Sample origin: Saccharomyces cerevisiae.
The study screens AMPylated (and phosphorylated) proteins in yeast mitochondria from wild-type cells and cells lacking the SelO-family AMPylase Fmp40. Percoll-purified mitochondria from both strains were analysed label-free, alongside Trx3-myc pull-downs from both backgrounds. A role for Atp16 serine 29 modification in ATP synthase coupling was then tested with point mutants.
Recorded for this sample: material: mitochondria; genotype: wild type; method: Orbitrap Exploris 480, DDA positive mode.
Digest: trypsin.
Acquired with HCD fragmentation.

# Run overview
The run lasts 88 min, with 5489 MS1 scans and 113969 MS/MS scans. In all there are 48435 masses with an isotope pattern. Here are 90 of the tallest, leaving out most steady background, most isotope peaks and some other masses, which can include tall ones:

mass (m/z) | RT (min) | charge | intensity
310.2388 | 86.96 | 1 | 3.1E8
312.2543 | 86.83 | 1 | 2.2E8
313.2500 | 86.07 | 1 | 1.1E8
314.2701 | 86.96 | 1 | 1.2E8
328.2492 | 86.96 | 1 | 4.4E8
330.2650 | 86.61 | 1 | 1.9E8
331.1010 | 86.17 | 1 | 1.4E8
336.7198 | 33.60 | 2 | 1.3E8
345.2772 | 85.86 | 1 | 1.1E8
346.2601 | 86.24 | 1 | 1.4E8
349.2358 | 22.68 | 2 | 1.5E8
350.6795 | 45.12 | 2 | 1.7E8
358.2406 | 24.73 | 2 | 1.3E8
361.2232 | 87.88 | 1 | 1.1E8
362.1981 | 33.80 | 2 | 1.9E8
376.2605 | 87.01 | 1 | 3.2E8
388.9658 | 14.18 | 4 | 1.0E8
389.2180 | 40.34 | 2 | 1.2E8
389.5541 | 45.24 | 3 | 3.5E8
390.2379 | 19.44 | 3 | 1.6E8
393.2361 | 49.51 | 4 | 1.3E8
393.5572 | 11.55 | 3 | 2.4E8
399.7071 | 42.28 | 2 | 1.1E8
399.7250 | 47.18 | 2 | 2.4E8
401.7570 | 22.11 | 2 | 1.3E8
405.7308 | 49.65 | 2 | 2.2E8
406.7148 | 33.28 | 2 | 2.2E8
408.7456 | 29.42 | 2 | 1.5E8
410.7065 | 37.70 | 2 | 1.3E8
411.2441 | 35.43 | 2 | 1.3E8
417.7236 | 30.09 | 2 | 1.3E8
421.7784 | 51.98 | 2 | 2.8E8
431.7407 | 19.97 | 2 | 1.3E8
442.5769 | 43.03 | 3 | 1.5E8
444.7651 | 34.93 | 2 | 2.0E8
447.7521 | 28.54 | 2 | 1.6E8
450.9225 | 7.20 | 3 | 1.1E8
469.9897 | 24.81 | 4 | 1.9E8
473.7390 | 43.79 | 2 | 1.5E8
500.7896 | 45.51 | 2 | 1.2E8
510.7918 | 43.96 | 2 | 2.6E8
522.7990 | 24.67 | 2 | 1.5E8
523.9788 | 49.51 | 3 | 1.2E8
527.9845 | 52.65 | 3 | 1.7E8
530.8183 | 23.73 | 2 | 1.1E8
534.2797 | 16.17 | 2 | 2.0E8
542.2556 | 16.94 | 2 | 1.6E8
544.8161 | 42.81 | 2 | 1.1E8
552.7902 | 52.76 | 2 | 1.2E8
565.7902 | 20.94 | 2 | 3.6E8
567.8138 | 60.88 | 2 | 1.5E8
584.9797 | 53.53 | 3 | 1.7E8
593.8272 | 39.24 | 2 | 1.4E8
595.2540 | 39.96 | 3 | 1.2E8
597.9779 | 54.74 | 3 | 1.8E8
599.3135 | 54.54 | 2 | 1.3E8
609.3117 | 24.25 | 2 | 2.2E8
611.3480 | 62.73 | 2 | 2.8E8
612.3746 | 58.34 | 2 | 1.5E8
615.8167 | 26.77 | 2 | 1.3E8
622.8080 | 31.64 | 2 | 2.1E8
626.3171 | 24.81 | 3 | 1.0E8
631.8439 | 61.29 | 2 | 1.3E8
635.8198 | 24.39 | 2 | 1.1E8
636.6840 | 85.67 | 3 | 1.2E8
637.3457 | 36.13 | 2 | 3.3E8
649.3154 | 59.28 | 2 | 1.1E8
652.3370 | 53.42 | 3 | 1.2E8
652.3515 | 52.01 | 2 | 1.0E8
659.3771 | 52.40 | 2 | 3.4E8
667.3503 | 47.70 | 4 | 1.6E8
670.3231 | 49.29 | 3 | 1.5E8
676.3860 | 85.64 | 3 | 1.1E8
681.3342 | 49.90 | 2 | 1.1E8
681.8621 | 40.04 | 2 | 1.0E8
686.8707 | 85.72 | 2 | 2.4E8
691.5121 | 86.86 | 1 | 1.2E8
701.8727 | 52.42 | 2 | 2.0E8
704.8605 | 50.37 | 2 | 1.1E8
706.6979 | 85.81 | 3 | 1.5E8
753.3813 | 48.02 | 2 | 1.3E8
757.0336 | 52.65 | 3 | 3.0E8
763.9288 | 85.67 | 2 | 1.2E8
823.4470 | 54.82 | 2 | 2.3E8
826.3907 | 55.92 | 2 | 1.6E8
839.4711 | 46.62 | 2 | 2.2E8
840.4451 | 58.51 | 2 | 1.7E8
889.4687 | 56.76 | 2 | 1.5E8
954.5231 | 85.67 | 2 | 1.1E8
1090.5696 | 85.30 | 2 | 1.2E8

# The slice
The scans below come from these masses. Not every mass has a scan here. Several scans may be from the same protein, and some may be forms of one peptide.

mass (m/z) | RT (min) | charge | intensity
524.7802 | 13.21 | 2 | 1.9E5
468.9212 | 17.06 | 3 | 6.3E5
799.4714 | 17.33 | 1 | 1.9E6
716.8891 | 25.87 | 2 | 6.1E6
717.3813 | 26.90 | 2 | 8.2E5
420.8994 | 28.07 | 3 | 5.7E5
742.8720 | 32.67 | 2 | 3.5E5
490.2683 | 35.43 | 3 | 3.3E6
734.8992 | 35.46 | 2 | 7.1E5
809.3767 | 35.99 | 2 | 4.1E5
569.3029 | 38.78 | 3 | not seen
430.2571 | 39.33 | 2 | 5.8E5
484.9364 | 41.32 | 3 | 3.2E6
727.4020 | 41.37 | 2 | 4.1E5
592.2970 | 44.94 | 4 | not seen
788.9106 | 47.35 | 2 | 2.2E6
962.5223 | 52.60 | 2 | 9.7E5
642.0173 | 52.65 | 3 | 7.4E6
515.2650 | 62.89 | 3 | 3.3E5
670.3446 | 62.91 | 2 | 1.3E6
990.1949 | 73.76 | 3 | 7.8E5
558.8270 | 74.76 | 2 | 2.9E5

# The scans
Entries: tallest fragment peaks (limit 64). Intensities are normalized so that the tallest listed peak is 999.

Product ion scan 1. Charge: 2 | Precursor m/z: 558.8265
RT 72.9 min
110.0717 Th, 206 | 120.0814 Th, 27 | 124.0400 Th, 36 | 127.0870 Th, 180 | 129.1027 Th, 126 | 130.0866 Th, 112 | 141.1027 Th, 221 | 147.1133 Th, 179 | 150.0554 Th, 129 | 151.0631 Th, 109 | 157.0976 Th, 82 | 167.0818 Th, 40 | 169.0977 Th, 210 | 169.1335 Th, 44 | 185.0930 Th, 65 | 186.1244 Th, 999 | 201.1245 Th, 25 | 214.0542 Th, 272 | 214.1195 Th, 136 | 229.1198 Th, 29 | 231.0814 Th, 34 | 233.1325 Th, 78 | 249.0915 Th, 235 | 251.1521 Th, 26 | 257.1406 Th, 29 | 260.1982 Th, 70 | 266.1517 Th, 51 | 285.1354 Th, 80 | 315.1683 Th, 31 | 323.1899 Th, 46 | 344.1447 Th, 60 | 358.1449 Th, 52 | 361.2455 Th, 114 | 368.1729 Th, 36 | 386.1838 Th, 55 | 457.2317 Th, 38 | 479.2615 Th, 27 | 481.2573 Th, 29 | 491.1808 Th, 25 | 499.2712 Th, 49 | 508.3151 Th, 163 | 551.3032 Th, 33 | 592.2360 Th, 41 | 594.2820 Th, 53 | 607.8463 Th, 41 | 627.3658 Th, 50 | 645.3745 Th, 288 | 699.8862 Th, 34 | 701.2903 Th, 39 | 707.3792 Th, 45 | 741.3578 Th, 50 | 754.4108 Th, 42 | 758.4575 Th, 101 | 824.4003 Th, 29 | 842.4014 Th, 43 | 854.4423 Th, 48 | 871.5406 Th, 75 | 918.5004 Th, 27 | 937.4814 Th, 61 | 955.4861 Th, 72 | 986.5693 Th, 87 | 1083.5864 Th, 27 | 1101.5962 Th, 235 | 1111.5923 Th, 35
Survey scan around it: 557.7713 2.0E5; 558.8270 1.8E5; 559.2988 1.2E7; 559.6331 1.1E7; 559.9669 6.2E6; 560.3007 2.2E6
Candidate: no reliable match
Part of the spectrum fits: NVTM[Oxidation]IDDLIHFTLK (3+, m/z 559.30): y1 147.1133, b2 214.1195, y2 260.1982, b3 315.1683, y3 361.2455, y4 508.3151, y5 645.3745, y6 758.4575, y7 871.5406, y8 986.5693, y9 1101.5962

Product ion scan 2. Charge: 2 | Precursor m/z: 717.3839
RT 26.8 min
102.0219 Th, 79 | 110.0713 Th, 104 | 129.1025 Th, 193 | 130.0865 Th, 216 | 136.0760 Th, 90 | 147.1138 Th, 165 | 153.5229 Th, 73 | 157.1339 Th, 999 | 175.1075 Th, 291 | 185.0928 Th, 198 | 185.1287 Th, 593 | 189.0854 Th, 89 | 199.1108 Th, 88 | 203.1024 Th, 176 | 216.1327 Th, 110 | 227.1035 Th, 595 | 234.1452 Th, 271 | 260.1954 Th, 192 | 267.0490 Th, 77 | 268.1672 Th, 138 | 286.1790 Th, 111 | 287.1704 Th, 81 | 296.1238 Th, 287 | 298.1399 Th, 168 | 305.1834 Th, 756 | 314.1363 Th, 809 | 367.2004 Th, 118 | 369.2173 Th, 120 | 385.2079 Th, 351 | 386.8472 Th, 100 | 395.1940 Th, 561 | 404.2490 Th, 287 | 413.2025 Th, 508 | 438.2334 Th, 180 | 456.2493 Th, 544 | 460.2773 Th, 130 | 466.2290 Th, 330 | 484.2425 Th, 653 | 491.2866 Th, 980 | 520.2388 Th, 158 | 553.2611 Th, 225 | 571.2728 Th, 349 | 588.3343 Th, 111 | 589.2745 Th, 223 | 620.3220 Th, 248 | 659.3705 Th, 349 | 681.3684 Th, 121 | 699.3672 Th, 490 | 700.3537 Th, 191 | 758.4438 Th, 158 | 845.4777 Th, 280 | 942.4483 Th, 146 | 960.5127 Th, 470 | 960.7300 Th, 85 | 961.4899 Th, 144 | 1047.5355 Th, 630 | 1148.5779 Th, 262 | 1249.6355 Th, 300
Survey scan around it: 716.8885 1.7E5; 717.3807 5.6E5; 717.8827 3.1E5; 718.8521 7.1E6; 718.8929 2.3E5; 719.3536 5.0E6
Candidate: AITTSN[Deamidated]SVAQAELK - confident, 99%
Protein: Large ribosomal subunit protein bL17m (MRPL8, P22353)
Fragment ions:
  129.1025 y1-H2O
  130.0865 y1-NH3
  147.1138 y1
  157.1339 a2
  185.1287 b2
  260.1954 y2
  268.1672 b3-H2O
  286.1790 b3
  369.2173 b4-H2O
  456.2493 b5-H2O
  460.2773 y4
  571.2728 b6-H2O
  588.3343 y5
  589.2745 b6
  659.3705 y6
  758.4438 y7
  845.4777 y8
  960.5127 y9
  1047.5355 y10
  1148.5779 y11
  1249.6355 y12

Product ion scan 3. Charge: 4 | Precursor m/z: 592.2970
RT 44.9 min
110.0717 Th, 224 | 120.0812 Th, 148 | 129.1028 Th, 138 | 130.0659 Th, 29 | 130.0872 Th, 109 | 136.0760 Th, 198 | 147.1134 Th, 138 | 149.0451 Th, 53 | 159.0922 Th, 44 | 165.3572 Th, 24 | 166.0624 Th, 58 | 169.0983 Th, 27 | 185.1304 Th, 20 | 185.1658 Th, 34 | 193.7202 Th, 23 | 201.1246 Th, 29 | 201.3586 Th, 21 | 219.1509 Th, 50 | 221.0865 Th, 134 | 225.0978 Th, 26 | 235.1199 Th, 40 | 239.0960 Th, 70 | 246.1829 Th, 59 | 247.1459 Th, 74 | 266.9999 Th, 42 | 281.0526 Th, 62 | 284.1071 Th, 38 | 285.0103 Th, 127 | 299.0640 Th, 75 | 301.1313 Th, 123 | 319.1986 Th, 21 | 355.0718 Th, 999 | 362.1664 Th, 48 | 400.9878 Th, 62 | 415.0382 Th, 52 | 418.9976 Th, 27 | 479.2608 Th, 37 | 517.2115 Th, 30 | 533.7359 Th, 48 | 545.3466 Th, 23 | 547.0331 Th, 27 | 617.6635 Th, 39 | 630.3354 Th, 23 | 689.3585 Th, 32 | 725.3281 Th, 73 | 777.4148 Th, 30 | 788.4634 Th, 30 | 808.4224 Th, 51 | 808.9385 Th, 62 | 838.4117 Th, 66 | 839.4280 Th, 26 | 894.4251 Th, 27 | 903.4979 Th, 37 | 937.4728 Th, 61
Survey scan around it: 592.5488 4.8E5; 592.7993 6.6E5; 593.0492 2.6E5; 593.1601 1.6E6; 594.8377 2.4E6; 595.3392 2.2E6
Candidate: YHSEPHSIDLFHDKDWIVK - confident, 99%
Protein: ATP-dependent RNA helicase SUV3, mitochondrial (SUV3, P32580)
Fragment ions:
  110.0717 imm. H
  120.0812 imm. F
  129.1028 y1-H2O
  130.0872 y1-NH3
  136.0760 imm. Y
  147.1134 y1
  159.0922 imm. W
  246.1829 y2
  301.1313 b2
  517.2115 b4
  533.7359 b9++
  545.3466 y4
  689.3585 y17+++
  788.4634 y6
  808.4224 y13++
  903.4979 y7

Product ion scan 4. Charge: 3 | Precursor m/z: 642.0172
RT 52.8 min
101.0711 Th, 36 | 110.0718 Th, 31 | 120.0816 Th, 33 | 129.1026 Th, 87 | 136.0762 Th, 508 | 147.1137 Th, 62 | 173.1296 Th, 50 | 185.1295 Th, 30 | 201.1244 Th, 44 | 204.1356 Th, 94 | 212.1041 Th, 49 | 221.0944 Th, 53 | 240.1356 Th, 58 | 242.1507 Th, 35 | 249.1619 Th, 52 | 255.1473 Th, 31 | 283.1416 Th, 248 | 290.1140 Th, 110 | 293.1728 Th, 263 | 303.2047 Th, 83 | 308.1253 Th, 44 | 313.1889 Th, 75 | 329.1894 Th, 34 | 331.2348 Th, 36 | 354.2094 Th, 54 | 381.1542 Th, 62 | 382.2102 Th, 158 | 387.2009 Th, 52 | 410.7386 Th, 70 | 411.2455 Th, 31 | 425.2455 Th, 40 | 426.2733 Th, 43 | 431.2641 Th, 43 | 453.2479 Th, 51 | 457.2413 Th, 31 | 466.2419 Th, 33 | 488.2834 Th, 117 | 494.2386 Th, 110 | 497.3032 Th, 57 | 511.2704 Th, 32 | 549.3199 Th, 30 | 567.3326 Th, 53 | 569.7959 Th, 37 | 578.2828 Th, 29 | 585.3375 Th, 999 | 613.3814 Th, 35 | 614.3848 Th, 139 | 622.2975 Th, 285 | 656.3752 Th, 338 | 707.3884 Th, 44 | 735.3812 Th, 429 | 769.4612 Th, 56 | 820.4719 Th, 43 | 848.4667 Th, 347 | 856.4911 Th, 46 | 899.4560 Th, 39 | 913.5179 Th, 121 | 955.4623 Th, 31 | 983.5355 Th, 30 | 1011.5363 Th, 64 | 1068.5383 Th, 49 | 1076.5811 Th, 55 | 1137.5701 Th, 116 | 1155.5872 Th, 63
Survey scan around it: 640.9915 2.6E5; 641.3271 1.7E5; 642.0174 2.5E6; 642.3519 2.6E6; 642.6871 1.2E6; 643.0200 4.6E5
Candidate: IASRIIDSFAYSSKHTK - probable, 85%
Protein: GTPase-activating protein NEL1 (NEL1, P38769)
Fragment ions:
  110.0718 imm. H
  120.0816 imm. F
  129.1026 y1-H2O
  136.0762 imm. Y
  147.1137 y1
  185.1295 b2
  769.4612 b7
  856.4911 b8
  1137.5701 y10-H2O
  1155.5872 y10

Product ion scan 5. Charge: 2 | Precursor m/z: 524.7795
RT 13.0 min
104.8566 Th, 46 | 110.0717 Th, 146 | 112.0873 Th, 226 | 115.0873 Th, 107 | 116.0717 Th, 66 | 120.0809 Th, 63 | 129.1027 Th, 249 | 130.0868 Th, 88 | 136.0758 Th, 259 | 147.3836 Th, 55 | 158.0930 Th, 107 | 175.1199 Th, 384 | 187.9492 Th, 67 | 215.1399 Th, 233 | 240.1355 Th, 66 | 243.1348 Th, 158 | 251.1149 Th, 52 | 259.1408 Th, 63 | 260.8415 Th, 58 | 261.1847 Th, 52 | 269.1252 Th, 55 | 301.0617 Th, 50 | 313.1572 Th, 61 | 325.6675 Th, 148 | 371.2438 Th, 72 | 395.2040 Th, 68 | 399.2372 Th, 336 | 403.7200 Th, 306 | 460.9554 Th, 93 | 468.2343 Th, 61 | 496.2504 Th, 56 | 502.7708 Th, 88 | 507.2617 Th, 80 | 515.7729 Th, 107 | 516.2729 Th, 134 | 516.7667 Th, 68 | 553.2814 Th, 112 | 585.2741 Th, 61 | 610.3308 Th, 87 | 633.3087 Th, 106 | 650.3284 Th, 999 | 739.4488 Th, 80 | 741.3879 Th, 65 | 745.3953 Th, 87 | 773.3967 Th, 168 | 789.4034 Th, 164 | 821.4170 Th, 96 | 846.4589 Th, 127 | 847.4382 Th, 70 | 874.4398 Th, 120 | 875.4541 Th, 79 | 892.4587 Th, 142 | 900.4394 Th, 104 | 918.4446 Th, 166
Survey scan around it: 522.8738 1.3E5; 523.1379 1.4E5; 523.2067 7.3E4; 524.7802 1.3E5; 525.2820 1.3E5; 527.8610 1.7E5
Candidate: LERPGGYTR - probable, 90%
Protein: Large ribosomal subunit protein bL17m (MRPL8, P22353)
Fragment ions:
  112.0873 imm. R-NH3
  136.0758 imm. Y
  158.0930 y1-NH3
  175.1199 y1
  215.1399 a2
  240.1355 b4-NH3++
  243.1348 b2
  259.1408 y2-NH3
  325.6675 y6++
  371.2438 a3
  395.2040 y7-NH3++
  399.2372 b3
  403.7200 y7++
  468.2343 y8++
  496.2504 y4
  515.7729 precursor-H2O++
  516.2729 precursor-NH3++
  553.2814 y5
  610.3308 b6
  633.3087 y6-NH3
  650.3284 y6
  773.3967 b7
  789.4034 y7-NH3
  874.4398 b8
  918.4446 y8-NH3

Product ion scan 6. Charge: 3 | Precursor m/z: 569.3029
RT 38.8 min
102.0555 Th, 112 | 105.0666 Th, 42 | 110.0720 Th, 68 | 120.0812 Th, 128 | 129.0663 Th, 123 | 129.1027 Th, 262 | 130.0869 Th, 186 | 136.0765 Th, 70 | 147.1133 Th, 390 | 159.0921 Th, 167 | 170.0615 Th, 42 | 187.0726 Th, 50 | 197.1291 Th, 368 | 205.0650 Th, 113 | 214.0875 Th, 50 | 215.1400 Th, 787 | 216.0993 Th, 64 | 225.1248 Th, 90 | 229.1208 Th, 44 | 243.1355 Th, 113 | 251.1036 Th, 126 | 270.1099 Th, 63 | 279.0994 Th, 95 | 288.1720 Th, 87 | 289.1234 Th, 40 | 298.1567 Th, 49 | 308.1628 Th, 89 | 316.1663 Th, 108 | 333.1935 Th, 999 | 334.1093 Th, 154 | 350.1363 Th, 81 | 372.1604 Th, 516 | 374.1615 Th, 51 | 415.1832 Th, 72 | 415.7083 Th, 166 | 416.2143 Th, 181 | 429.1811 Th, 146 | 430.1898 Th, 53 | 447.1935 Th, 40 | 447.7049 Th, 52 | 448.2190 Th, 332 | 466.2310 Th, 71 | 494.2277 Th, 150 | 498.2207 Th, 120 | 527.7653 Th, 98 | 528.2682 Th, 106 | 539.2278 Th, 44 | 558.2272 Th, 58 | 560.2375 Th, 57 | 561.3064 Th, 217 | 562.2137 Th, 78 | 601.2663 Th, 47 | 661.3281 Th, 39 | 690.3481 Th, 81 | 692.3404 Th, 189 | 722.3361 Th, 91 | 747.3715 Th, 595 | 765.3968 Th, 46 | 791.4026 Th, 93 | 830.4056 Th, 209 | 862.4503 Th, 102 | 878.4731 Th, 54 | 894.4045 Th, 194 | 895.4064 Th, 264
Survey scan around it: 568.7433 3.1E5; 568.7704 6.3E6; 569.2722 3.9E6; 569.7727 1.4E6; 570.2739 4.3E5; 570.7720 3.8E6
Candidate: PMPVASFIAGTVAGQMK via the M+1 peak - possible, 45%
Protein: Succinate--CoA ligase [ADP-forming] subunit alpha, mitochondrial (LSC1, P53598), if the peptide is right
Fragment ions:
  120.0812 imm. F
  129.1027 y1-H2O
  130.0869 y1-NH3
  147.1133 y1
  298.1567 a3
  791.4026 y8
  862.4503 y9

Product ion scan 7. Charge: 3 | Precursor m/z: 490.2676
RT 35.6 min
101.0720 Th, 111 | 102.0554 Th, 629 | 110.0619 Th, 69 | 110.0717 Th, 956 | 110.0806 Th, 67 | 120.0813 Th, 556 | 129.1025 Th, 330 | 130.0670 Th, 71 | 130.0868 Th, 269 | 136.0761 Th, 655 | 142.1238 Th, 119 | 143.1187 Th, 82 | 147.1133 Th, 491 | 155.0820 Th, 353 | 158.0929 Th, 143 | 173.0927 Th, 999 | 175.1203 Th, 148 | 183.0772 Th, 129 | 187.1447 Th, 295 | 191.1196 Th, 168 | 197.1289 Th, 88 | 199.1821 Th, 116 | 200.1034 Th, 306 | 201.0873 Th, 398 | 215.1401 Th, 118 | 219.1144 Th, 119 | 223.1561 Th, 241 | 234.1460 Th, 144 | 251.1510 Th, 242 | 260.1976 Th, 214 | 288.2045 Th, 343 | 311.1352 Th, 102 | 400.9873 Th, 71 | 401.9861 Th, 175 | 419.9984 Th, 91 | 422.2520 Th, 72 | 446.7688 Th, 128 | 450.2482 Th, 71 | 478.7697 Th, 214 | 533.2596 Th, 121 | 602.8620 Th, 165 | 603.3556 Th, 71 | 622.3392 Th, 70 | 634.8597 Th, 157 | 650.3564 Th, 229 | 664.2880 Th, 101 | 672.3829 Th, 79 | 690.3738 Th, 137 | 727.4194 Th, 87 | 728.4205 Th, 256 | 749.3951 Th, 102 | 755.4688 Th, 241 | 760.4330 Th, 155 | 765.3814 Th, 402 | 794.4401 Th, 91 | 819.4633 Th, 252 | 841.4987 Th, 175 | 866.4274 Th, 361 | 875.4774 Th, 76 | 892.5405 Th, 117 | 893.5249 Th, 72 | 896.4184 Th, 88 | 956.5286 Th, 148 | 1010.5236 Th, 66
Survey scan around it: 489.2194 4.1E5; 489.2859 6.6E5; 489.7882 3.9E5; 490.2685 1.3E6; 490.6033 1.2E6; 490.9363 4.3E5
Candidate: AEAQLHGEIM[Oxidation]LIK - confident, 99%
Protein: Large ribosomal subunit protein bL17m (MRPL8, P22353)
Fragment ions:
  101.0720 imm. Q
  102.0554 imm. E
  110.0717 imm. H
  129.1025 y1-H2O
  130.0868 y1-NH3
  147.1133 y1
  173.0927 a2
  183.0772 b2-H2O
  187.1447 y3++
  201.0873 b2
  260.1976 y2
  446.7688 y8-CH4SO++
  450.2482 int AQLH
  478.7697 y8++
  602.8620 y11-CH4SO++
  634.8597 y11++
  690.3738 y12-H2O++
  755.4688 y7-CH4SO
  819.4633 y7
  956.5286 y8

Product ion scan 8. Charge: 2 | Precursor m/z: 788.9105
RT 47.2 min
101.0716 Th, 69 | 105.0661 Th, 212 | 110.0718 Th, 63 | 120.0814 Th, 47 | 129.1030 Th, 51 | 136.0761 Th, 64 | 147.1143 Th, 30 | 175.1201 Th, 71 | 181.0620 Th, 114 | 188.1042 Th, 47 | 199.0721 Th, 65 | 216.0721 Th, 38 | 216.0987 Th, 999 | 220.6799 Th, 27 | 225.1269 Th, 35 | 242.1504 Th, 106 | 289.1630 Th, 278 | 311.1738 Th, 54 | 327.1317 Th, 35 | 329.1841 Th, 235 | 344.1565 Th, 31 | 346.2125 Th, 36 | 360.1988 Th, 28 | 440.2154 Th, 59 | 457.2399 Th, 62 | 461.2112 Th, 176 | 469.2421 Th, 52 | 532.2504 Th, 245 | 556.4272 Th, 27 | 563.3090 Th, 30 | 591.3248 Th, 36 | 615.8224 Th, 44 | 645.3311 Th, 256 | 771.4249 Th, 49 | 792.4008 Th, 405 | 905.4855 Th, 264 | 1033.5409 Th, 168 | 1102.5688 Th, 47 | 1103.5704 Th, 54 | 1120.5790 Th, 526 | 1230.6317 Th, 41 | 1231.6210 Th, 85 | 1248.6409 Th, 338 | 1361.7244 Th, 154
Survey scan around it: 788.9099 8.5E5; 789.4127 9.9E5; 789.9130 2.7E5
Candidate: SQIQSQLFLAGDNR - confident, 99%
Protein: Large ribosomal subunit protein bL17m (MRPL8, P22353)
Fragment ions:
  101.0716 imm. Q
  120.0814 imm. F
  175.1201 y1
  188.1042 a2
  199.0721 b2-NH3
  216.0987 b2
  242.1504 int QI
  289.1630 y2
  311.1738 b3-H2O
  329.1841 b3
  344.1565 int QSQ
  440.2154 b4-NH3
  457.2399 b4
  461.2112 y4
  532.2504 y5
  615.8224 y11-H2O++
  645.3311 y6
  792.4008 y7
  905.4855 y8
  1033.5409 y9
  1102.5688 y10-H2O
  1103.5704 y10-H2O isotope
  1120.5790 y10
  1230.6317 y11-H2O
  1231.6210 y11-NH3
  1248.6409 y11
  1361.7244 y12

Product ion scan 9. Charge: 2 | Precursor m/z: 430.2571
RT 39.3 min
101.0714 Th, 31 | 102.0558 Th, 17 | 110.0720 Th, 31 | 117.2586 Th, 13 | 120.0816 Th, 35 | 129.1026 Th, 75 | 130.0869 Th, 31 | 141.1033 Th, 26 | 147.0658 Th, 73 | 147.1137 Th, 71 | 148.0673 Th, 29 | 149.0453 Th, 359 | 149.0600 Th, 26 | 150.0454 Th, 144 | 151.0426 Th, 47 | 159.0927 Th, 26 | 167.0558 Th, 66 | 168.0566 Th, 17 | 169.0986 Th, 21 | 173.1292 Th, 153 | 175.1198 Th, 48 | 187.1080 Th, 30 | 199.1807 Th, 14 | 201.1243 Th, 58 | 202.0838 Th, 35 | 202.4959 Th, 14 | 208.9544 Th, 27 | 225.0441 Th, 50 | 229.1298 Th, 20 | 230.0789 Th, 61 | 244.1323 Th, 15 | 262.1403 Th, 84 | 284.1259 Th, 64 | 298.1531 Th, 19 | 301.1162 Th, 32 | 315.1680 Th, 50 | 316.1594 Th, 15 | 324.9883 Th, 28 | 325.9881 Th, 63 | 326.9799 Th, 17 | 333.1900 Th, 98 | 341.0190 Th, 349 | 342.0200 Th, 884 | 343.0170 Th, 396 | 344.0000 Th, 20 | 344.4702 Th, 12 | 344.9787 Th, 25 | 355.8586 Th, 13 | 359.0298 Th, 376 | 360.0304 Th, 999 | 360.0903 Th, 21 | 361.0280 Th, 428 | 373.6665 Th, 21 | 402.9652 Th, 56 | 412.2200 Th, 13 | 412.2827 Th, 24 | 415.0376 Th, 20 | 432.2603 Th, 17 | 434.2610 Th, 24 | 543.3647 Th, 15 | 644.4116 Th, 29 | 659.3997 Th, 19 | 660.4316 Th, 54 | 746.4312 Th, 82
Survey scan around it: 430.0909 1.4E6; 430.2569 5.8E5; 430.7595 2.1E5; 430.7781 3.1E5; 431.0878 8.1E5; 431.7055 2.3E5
Candidate: ISNLVWK - probable, 90%
Protein: ATP-dependent RNA helicase SUV3, mitochondrial (SUV3, P32580)
Fragment ions:
  129.1026 y1-H2O
  130.0869 y1-NH3
  147.1137 y1
  159.0927 imm. W
  173.1292 a2
  201.1243 b2
  315.1680 b3
  316.1594 y2-NH3
  333.1900 y2
  432.2603 y3
  659.3997 y5
  746.4312 y6

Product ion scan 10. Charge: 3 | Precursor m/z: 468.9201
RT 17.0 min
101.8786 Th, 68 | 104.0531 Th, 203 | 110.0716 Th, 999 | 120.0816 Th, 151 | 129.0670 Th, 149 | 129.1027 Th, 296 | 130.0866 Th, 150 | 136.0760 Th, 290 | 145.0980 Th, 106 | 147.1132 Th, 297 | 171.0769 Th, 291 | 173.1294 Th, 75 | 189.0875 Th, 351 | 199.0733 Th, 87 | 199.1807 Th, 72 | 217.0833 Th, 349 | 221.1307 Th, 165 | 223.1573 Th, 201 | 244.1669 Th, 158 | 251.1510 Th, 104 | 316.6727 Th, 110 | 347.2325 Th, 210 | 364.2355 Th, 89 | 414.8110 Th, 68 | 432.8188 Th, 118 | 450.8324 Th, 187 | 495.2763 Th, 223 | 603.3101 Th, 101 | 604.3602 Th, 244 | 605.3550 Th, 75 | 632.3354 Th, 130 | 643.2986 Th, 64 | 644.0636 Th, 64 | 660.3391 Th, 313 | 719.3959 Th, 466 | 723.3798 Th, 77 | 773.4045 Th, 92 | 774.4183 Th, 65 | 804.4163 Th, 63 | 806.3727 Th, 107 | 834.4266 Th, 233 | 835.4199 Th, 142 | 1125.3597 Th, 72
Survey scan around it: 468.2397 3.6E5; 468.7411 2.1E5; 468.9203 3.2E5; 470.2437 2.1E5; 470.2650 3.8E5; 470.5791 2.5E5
Candidate: HIIMHIGPTNSGK - confident, 99%
Protein: ATP-dependent RNA helicase SUV3, mitochondrial (SUV3, P32580)
Fragment ions:
  104.0531 imm. M
  110.0716 imm. H
  129.1027 y1-H2O
  130.0866 y1-NH3
  147.1132 y1
  223.1573 a2
  251.1510 b2
  316.6727 b5++
  364.2355 b3
  495.2763 b4
  603.3101 y6
  632.3354 b5
  660.3391 y7

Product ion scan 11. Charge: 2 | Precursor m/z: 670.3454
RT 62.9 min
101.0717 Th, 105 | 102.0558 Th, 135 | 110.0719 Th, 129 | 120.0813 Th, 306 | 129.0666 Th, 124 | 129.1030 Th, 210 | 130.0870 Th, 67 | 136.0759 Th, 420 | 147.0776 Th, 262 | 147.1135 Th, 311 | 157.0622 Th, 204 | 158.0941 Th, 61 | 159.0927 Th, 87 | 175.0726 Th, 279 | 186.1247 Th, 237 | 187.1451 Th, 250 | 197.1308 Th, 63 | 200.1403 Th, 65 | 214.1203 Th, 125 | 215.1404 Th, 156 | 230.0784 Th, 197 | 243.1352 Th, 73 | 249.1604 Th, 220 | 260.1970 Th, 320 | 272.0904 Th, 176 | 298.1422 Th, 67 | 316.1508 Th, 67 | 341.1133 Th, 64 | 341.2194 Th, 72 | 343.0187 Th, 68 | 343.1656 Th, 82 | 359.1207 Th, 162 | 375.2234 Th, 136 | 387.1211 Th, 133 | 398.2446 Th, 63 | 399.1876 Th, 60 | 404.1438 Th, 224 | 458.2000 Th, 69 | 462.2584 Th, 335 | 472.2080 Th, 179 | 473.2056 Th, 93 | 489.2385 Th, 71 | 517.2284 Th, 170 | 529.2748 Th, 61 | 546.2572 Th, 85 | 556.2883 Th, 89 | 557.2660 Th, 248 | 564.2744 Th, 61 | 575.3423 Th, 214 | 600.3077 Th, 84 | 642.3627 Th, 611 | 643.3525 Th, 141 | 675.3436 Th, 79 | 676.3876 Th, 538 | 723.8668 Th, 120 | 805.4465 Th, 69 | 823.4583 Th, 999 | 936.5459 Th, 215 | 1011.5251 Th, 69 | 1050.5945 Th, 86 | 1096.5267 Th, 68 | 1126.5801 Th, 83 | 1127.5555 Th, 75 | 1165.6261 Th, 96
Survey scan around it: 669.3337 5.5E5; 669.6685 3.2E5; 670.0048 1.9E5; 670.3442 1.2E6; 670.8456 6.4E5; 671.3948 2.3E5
Candidate: SSDNLFTLSDLK - confident, 99%
Protein: ATP-dependent RNA helicase SUV3, mitochondrial (SUV3, P32580)
Fragment ions:
  120.0813 imm. F
  129.1030 y1-H2O
  130.0870 y1-NH3
  147.0776 a2
  147.1135 y1
  157.0622 b2-H2O
  175.0726 b2
  187.1451 int TL-CO
  197.1308 int TL-H2O
  215.1404 int TL
  230.0784 int DN
  260.1970 y2
  272.0904 b3-H2O
  298.1422 int LSD-H2O
  316.1508 int LSD
  343.1656 int DNL
  375.2234 y3
  387.1211 b4-NH3
  404.1438 b4
  462.2584 y4
  517.2284 b5
  575.3423 y5
  676.3876 y6
  805.4465 y7-H2O
  823.4583 y7
  936.5459 y8
  1050.5945 y9
  1165.6261 y10

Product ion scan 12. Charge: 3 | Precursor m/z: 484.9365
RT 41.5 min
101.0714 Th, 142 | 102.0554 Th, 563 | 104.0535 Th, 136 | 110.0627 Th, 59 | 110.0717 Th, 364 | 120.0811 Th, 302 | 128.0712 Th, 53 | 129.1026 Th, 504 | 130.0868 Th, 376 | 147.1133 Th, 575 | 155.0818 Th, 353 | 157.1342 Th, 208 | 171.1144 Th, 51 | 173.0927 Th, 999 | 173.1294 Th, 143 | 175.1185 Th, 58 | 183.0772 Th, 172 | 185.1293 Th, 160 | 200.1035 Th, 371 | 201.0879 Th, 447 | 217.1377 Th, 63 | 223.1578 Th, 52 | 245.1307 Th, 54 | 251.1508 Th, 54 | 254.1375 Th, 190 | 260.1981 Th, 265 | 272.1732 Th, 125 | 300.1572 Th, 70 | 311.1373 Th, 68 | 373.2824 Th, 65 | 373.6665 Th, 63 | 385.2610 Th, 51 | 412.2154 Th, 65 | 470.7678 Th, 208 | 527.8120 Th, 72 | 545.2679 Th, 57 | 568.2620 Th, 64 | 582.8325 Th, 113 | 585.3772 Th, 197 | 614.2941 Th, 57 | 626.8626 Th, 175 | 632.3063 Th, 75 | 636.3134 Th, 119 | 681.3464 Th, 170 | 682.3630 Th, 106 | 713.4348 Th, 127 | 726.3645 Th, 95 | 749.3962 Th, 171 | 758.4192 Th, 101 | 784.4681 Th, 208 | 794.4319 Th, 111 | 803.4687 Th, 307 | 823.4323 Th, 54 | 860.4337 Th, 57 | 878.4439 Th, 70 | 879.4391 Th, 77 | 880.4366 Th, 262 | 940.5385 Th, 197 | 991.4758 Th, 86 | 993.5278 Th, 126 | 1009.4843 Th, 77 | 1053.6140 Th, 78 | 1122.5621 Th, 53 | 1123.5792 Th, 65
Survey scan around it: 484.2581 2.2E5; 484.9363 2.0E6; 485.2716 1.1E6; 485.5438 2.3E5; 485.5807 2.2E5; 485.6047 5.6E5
Compared with scan 7, the neutral mass is about 15.99 Da lighter. Recurring here: scan 7's b2, y1 and y2. Moved by the same mass, divided by the ion's charge: that scan's y7 to 803.4687, y8 to 940.5385, y8++ to 470.7678, y11++ to 626.8626.
Candidate: AEAQLHGEIMLIK - confident, 99%
Protein: Large ribosomal subunit protein bL17m (MRPL8, P22353)
Fragment ions:
  101.0714 imm. Q
  102.0554 imm. E
  104.0535 imm. M
  110.0717 imm. H
  129.1026 y1-H2O
  130.0868 y1-NH3
  147.1133 y1
  173.0927 a2
  183.0772 b2-H2O
  200.1035 int AQ
  201.0879 b2
  217.1377 int IM-CO
  223.1578 int LH-CO
  245.1307 int IM
  251.1508 int LH
  260.1981 y2
  300.1572 int GEI
  373.2824 y3
  470.7678 y8++
  582.8325 y10-NH3++
  626.8626 y11++
  803.4687 y7
  940.5385 y8
  1053.6140 y9

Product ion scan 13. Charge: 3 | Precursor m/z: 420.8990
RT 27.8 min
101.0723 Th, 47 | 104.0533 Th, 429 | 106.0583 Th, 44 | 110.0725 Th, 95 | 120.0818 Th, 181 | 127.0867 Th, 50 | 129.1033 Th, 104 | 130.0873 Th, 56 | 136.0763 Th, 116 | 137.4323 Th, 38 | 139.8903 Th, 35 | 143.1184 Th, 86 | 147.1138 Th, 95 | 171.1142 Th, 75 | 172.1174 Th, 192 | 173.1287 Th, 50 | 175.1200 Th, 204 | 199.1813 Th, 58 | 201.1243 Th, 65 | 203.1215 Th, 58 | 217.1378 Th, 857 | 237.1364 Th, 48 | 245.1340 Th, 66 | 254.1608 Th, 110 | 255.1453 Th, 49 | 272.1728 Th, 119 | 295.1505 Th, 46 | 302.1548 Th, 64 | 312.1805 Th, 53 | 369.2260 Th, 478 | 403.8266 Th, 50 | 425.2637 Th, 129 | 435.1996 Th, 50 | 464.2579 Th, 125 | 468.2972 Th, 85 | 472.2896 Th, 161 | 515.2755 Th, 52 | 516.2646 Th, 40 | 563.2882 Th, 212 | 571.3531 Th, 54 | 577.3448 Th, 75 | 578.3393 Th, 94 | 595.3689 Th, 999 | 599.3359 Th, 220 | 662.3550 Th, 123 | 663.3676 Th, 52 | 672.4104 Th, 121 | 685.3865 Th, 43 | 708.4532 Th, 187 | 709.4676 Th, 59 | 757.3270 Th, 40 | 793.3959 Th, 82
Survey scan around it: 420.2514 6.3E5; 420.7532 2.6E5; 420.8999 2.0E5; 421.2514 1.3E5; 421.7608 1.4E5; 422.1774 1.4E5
Candidate: KPSSYVMVPRP - confident, 99%
Protein: Large ribosomal subunit protein bL17m (MRPL8, P22353)
Fragment ions:
  104.0533 imm. M
  136.0763 imm. Y
  254.1608 y2-H2O
  255.1453 y2-NH3
  272.1728 y2
  369.2260 y3
  468.2972 y4
  563.2882 b5
  599.3359 y5
  662.3550 b6
  793.3959 b7

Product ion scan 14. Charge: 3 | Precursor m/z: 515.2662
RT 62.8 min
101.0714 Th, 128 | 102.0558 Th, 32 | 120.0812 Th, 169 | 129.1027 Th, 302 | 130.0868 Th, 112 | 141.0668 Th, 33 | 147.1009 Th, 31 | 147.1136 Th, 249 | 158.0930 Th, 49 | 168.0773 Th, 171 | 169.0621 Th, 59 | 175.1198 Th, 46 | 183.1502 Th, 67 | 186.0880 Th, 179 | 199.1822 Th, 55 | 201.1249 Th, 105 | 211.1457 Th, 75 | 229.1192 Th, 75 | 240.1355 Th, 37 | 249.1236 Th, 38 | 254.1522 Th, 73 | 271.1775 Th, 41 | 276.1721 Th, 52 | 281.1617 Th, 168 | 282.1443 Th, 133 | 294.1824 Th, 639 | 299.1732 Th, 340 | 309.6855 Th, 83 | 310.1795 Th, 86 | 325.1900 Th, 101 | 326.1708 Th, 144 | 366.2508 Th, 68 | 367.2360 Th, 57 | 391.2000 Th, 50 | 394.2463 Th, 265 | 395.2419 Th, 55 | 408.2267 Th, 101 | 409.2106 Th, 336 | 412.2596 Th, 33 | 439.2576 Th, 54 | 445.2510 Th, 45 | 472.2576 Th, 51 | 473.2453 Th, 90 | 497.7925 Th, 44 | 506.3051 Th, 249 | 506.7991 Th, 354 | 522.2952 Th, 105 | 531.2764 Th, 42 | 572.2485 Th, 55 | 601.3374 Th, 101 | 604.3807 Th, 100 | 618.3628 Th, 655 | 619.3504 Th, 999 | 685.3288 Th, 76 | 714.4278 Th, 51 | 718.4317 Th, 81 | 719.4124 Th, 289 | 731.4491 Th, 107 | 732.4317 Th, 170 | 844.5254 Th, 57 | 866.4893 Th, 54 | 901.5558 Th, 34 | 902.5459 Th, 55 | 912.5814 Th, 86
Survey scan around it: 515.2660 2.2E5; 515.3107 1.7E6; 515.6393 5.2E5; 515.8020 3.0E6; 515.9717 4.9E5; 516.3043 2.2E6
Candidate: unknown

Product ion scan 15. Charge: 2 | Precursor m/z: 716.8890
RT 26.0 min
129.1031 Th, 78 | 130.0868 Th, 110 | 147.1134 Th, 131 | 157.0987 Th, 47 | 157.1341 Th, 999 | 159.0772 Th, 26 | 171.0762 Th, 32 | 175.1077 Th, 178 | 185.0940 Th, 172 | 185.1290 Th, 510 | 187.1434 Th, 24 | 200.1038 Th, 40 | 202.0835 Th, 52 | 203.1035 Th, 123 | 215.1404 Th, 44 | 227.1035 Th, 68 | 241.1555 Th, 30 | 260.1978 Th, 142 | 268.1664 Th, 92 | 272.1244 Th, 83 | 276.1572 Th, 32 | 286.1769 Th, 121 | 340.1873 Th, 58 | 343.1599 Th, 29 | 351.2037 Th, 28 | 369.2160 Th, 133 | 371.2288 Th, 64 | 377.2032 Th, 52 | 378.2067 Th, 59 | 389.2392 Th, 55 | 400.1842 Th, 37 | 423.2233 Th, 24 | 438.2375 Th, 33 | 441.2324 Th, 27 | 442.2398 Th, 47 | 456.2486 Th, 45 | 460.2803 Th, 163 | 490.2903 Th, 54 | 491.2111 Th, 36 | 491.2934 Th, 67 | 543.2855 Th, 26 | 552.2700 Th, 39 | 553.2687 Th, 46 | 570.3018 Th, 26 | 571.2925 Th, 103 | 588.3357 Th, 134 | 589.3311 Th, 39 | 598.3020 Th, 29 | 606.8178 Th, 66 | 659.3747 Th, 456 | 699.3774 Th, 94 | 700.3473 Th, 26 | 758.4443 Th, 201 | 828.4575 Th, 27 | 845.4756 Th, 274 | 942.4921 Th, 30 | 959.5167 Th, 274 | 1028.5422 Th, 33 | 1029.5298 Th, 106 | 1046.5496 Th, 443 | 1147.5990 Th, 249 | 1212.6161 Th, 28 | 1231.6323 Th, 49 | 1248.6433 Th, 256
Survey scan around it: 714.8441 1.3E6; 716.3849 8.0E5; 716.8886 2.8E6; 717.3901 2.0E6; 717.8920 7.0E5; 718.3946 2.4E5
Compared with scan 2, the neutral mass is about 0.99 Da lighter. The peaks in common include scan 2's b3, y1, y2, y4, y5, y6, y7 and y8. Shifted by that mass: that scan's y9 to 959.5167, y10 to 1046.5496, y11 to 1147.5990, y12 to 1248.6433.
Candidate: AITTSNSVAQAELK - confident, 99%
Protein: Large ribosomal subunit protein bL17m (MRPL8, P22353)
Fragment ions:
  129.1031 y1-H2O
  130.0868 y1-NH3
  147.1134 y1
  157.1341 a2
  175.1077 int TT-CO
  185.0940 int TT-H2O
  185.1290 b2
  187.1434 int IT-CO
  200.1038 int AQ
  202.0835 int SN
  203.1035 int TT
  215.1404 int IT
  260.1978 y2
  268.1664 b3-H2O
  286.1769 b3
  369.2160 b4-H2O
  371.2288 y3-H2O
  389.2392 y3
  400.1842 int AQAE
  456.2486 b5-H2O
  460.2803 y4
  588.3357 y5
  659.3747 y6
  758.4443 y7
  845.4756 y8
  942.4921 y9-NH3
  959.5167 y9
  1028.5422 y10-H2O
  1029.5298 y10-NH3
  1046.5496 y10
  1147.5990 y11
  1248.6433 y12

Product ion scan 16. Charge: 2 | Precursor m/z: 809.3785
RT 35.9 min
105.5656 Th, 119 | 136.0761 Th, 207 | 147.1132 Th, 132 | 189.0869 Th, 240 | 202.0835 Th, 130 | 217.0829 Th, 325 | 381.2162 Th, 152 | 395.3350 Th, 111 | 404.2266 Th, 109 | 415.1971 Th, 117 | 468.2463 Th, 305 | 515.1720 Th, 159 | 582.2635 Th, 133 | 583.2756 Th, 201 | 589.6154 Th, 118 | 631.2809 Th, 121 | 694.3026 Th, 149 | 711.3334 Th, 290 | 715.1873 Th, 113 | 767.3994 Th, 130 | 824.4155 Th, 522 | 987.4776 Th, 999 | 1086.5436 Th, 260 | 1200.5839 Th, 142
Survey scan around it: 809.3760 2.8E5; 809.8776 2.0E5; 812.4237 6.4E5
Candidate: SESNNVYLQDSSFK - confident, 99%
Protein: ATP-dependent RNA helicase SUV3, mitochondrial (SUV3, P32580)
Fragment ions:
  136.0761 imm. Y
  147.1132 y1
  189.0869 a2
  202.0835 int SN
  217.0829 b2
  381.2162 y3
  415.1971 int SNNV
  468.2463 y4
  515.1720 b5-NH3
  583.2756 y5
  694.3026 y6-NH3
  711.3334 y6
  824.4155 y7
  987.4776 y8
  1086.5436 y9
  1200.5839 y10

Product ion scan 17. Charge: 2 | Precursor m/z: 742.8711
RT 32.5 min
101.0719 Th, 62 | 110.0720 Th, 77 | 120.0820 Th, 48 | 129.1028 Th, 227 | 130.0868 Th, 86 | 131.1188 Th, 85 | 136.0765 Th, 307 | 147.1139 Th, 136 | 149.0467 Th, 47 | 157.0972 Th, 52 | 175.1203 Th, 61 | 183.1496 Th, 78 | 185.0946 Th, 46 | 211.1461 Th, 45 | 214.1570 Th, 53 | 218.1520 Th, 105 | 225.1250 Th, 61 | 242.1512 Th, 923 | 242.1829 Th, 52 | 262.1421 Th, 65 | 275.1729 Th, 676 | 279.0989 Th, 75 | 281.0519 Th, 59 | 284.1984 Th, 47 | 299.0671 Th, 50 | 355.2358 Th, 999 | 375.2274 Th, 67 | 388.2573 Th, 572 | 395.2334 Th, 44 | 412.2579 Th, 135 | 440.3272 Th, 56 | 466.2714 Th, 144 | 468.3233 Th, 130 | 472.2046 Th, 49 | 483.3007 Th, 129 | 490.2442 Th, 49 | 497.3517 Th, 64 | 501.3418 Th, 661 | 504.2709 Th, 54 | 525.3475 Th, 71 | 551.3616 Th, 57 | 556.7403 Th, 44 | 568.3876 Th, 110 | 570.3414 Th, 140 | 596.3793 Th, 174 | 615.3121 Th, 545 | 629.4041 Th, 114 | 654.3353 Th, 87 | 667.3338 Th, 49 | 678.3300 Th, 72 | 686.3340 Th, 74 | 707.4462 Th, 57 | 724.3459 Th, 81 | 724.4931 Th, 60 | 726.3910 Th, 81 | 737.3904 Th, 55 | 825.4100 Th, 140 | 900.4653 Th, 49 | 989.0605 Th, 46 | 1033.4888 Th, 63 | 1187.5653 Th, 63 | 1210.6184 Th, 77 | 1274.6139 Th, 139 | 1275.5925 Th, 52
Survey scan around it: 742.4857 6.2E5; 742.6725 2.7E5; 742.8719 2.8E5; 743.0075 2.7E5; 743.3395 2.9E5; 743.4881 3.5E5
Candidate: LPSGTEYTLTGM[Oxidation]AK - probable, 90%
Protein: Arginine biosynthesis bifunctional protein ArgJ, mitochondrial (ARG7, Q04728)
Fragment ions:
  129.1028 y1-H2O
  130.0868 y1-NH3
  136.0765 imm. Y
  147.1139 y1
  183.1496 a2
  211.1461 b2
  218.1520 y2
  654.3353 y13-CH4SO++
  686.3340 y13++
  737.3904 y7
  900.4653 y8
  1187.5653 y11
  1274.6139 y12
Another precursor seems to contribute: YDLSHVESNNNQTGYEIDK (3+, m/z 742.67): y2 262.1421, b2 279.0989, y3 375.2274, y4 504.2709, y5 667.3338, y7 825.4100

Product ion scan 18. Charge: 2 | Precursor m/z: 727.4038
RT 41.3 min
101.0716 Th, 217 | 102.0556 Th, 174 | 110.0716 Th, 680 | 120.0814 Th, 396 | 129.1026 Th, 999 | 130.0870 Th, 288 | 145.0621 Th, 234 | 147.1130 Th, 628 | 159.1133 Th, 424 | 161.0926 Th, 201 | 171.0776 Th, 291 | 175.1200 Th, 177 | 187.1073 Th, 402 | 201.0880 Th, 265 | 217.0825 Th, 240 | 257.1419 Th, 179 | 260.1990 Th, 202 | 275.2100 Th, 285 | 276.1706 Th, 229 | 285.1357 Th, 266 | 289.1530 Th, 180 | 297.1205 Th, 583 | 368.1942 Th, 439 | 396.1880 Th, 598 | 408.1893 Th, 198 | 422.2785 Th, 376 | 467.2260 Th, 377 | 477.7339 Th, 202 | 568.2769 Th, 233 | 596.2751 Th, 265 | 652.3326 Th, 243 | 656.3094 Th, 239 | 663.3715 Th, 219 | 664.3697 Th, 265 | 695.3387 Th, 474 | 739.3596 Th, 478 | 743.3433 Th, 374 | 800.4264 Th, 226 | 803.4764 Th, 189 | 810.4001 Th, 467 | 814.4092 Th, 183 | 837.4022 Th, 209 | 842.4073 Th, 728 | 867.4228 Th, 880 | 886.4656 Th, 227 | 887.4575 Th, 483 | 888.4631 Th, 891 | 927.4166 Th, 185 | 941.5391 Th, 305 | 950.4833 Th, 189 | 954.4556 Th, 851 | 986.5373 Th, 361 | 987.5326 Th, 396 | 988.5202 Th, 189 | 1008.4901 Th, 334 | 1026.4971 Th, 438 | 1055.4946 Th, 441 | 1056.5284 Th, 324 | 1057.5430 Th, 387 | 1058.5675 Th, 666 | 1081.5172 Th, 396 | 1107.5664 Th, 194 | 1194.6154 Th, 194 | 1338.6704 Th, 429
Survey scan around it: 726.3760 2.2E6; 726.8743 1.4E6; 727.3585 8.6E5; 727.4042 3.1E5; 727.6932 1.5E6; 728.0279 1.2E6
Candidate: AEAQLHGEIMLIK via the M+1 peak - unlikely, 35%
Protein: Large ribosomal subunit protein bL17m (MRPL8, P22353), if the peptide is right
Fragment ions:
  101.0716 imm. Q
  102.0556 imm. E
  110.0716 imm. H
  129.1026 y1-H2O
  130.0870 y1-NH3
  147.1130 y1
  201.0880 b2
  260.1990 y2
  803.4764 y7

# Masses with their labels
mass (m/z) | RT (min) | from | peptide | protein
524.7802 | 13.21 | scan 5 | LERPGGYTR | MRPL8
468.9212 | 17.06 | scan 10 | HIIMHIGPTNSGK | SUV3
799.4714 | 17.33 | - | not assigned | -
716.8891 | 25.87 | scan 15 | AITTSNSVAQAELK | MRPL8
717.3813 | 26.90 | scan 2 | AITTSN[Deamidated]SVAQAELK | MRPL8
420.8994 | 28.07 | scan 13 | KPSSYVMVPRP | MRPL8
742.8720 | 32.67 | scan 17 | LPSGTEYTLTGM[Oxidation]AK | ARG7
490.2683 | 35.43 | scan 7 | AEAQLHGEIM[Oxidation]LIK | MRPL8
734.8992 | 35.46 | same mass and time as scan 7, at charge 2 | AEAQLHGEIM[Oxidation]LIK | MRPL8
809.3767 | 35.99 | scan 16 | SESNNVYLQDSSFK | SUV3
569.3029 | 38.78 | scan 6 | PMPVASFIAGTVAGQMK via the M+1 peak (only a guess) | LSC1, if the peptide is right
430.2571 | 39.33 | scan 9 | ISNLVWK | SUV3
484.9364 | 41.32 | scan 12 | AEAQLHGEIMLIK | MRPL8
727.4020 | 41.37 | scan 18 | AEAQLHGEIMLIK via the M+1 peak (only a guess) | MRPL8, if the peptide is right
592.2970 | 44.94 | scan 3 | YHSEPHSIDLFHDKDWIVK | SUV3
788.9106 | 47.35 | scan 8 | SQIQSQLFLAGDNR | MRPL8
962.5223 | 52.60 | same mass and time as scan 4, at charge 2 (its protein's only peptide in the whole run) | IASRIIDSFAYSSKHTK | NEL1 (rests on one peptide)
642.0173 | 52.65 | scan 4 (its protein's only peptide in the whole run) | IASRIIDSFAYSSKHTK | NEL1 (rests on one peptide)
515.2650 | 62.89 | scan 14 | not assigned | -
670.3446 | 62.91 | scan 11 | SSDNLFTLSDLK | SUV3
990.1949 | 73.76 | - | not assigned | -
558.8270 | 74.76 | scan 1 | not assigned | -

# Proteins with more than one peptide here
- Scans 2, 5, 7, 8, 12, 13 and 15: 5 peptides of Large ribosomal subunit protein bL17m (MRPL8, P22353). These scans cover residues 57-84, 99-107, 178-190 and 228-238 of its 238 residues. Scan 18 may belong here too.
- Scans 3, 9, 10, 11 and 16: 5 peptides of ATP-dependent RNA helicase SUV3, mitochondrial (SUV3, P32580). These scans cover residues 27-45, 70-83, 160-166, 233-245 and 577-588 of its 737 residues.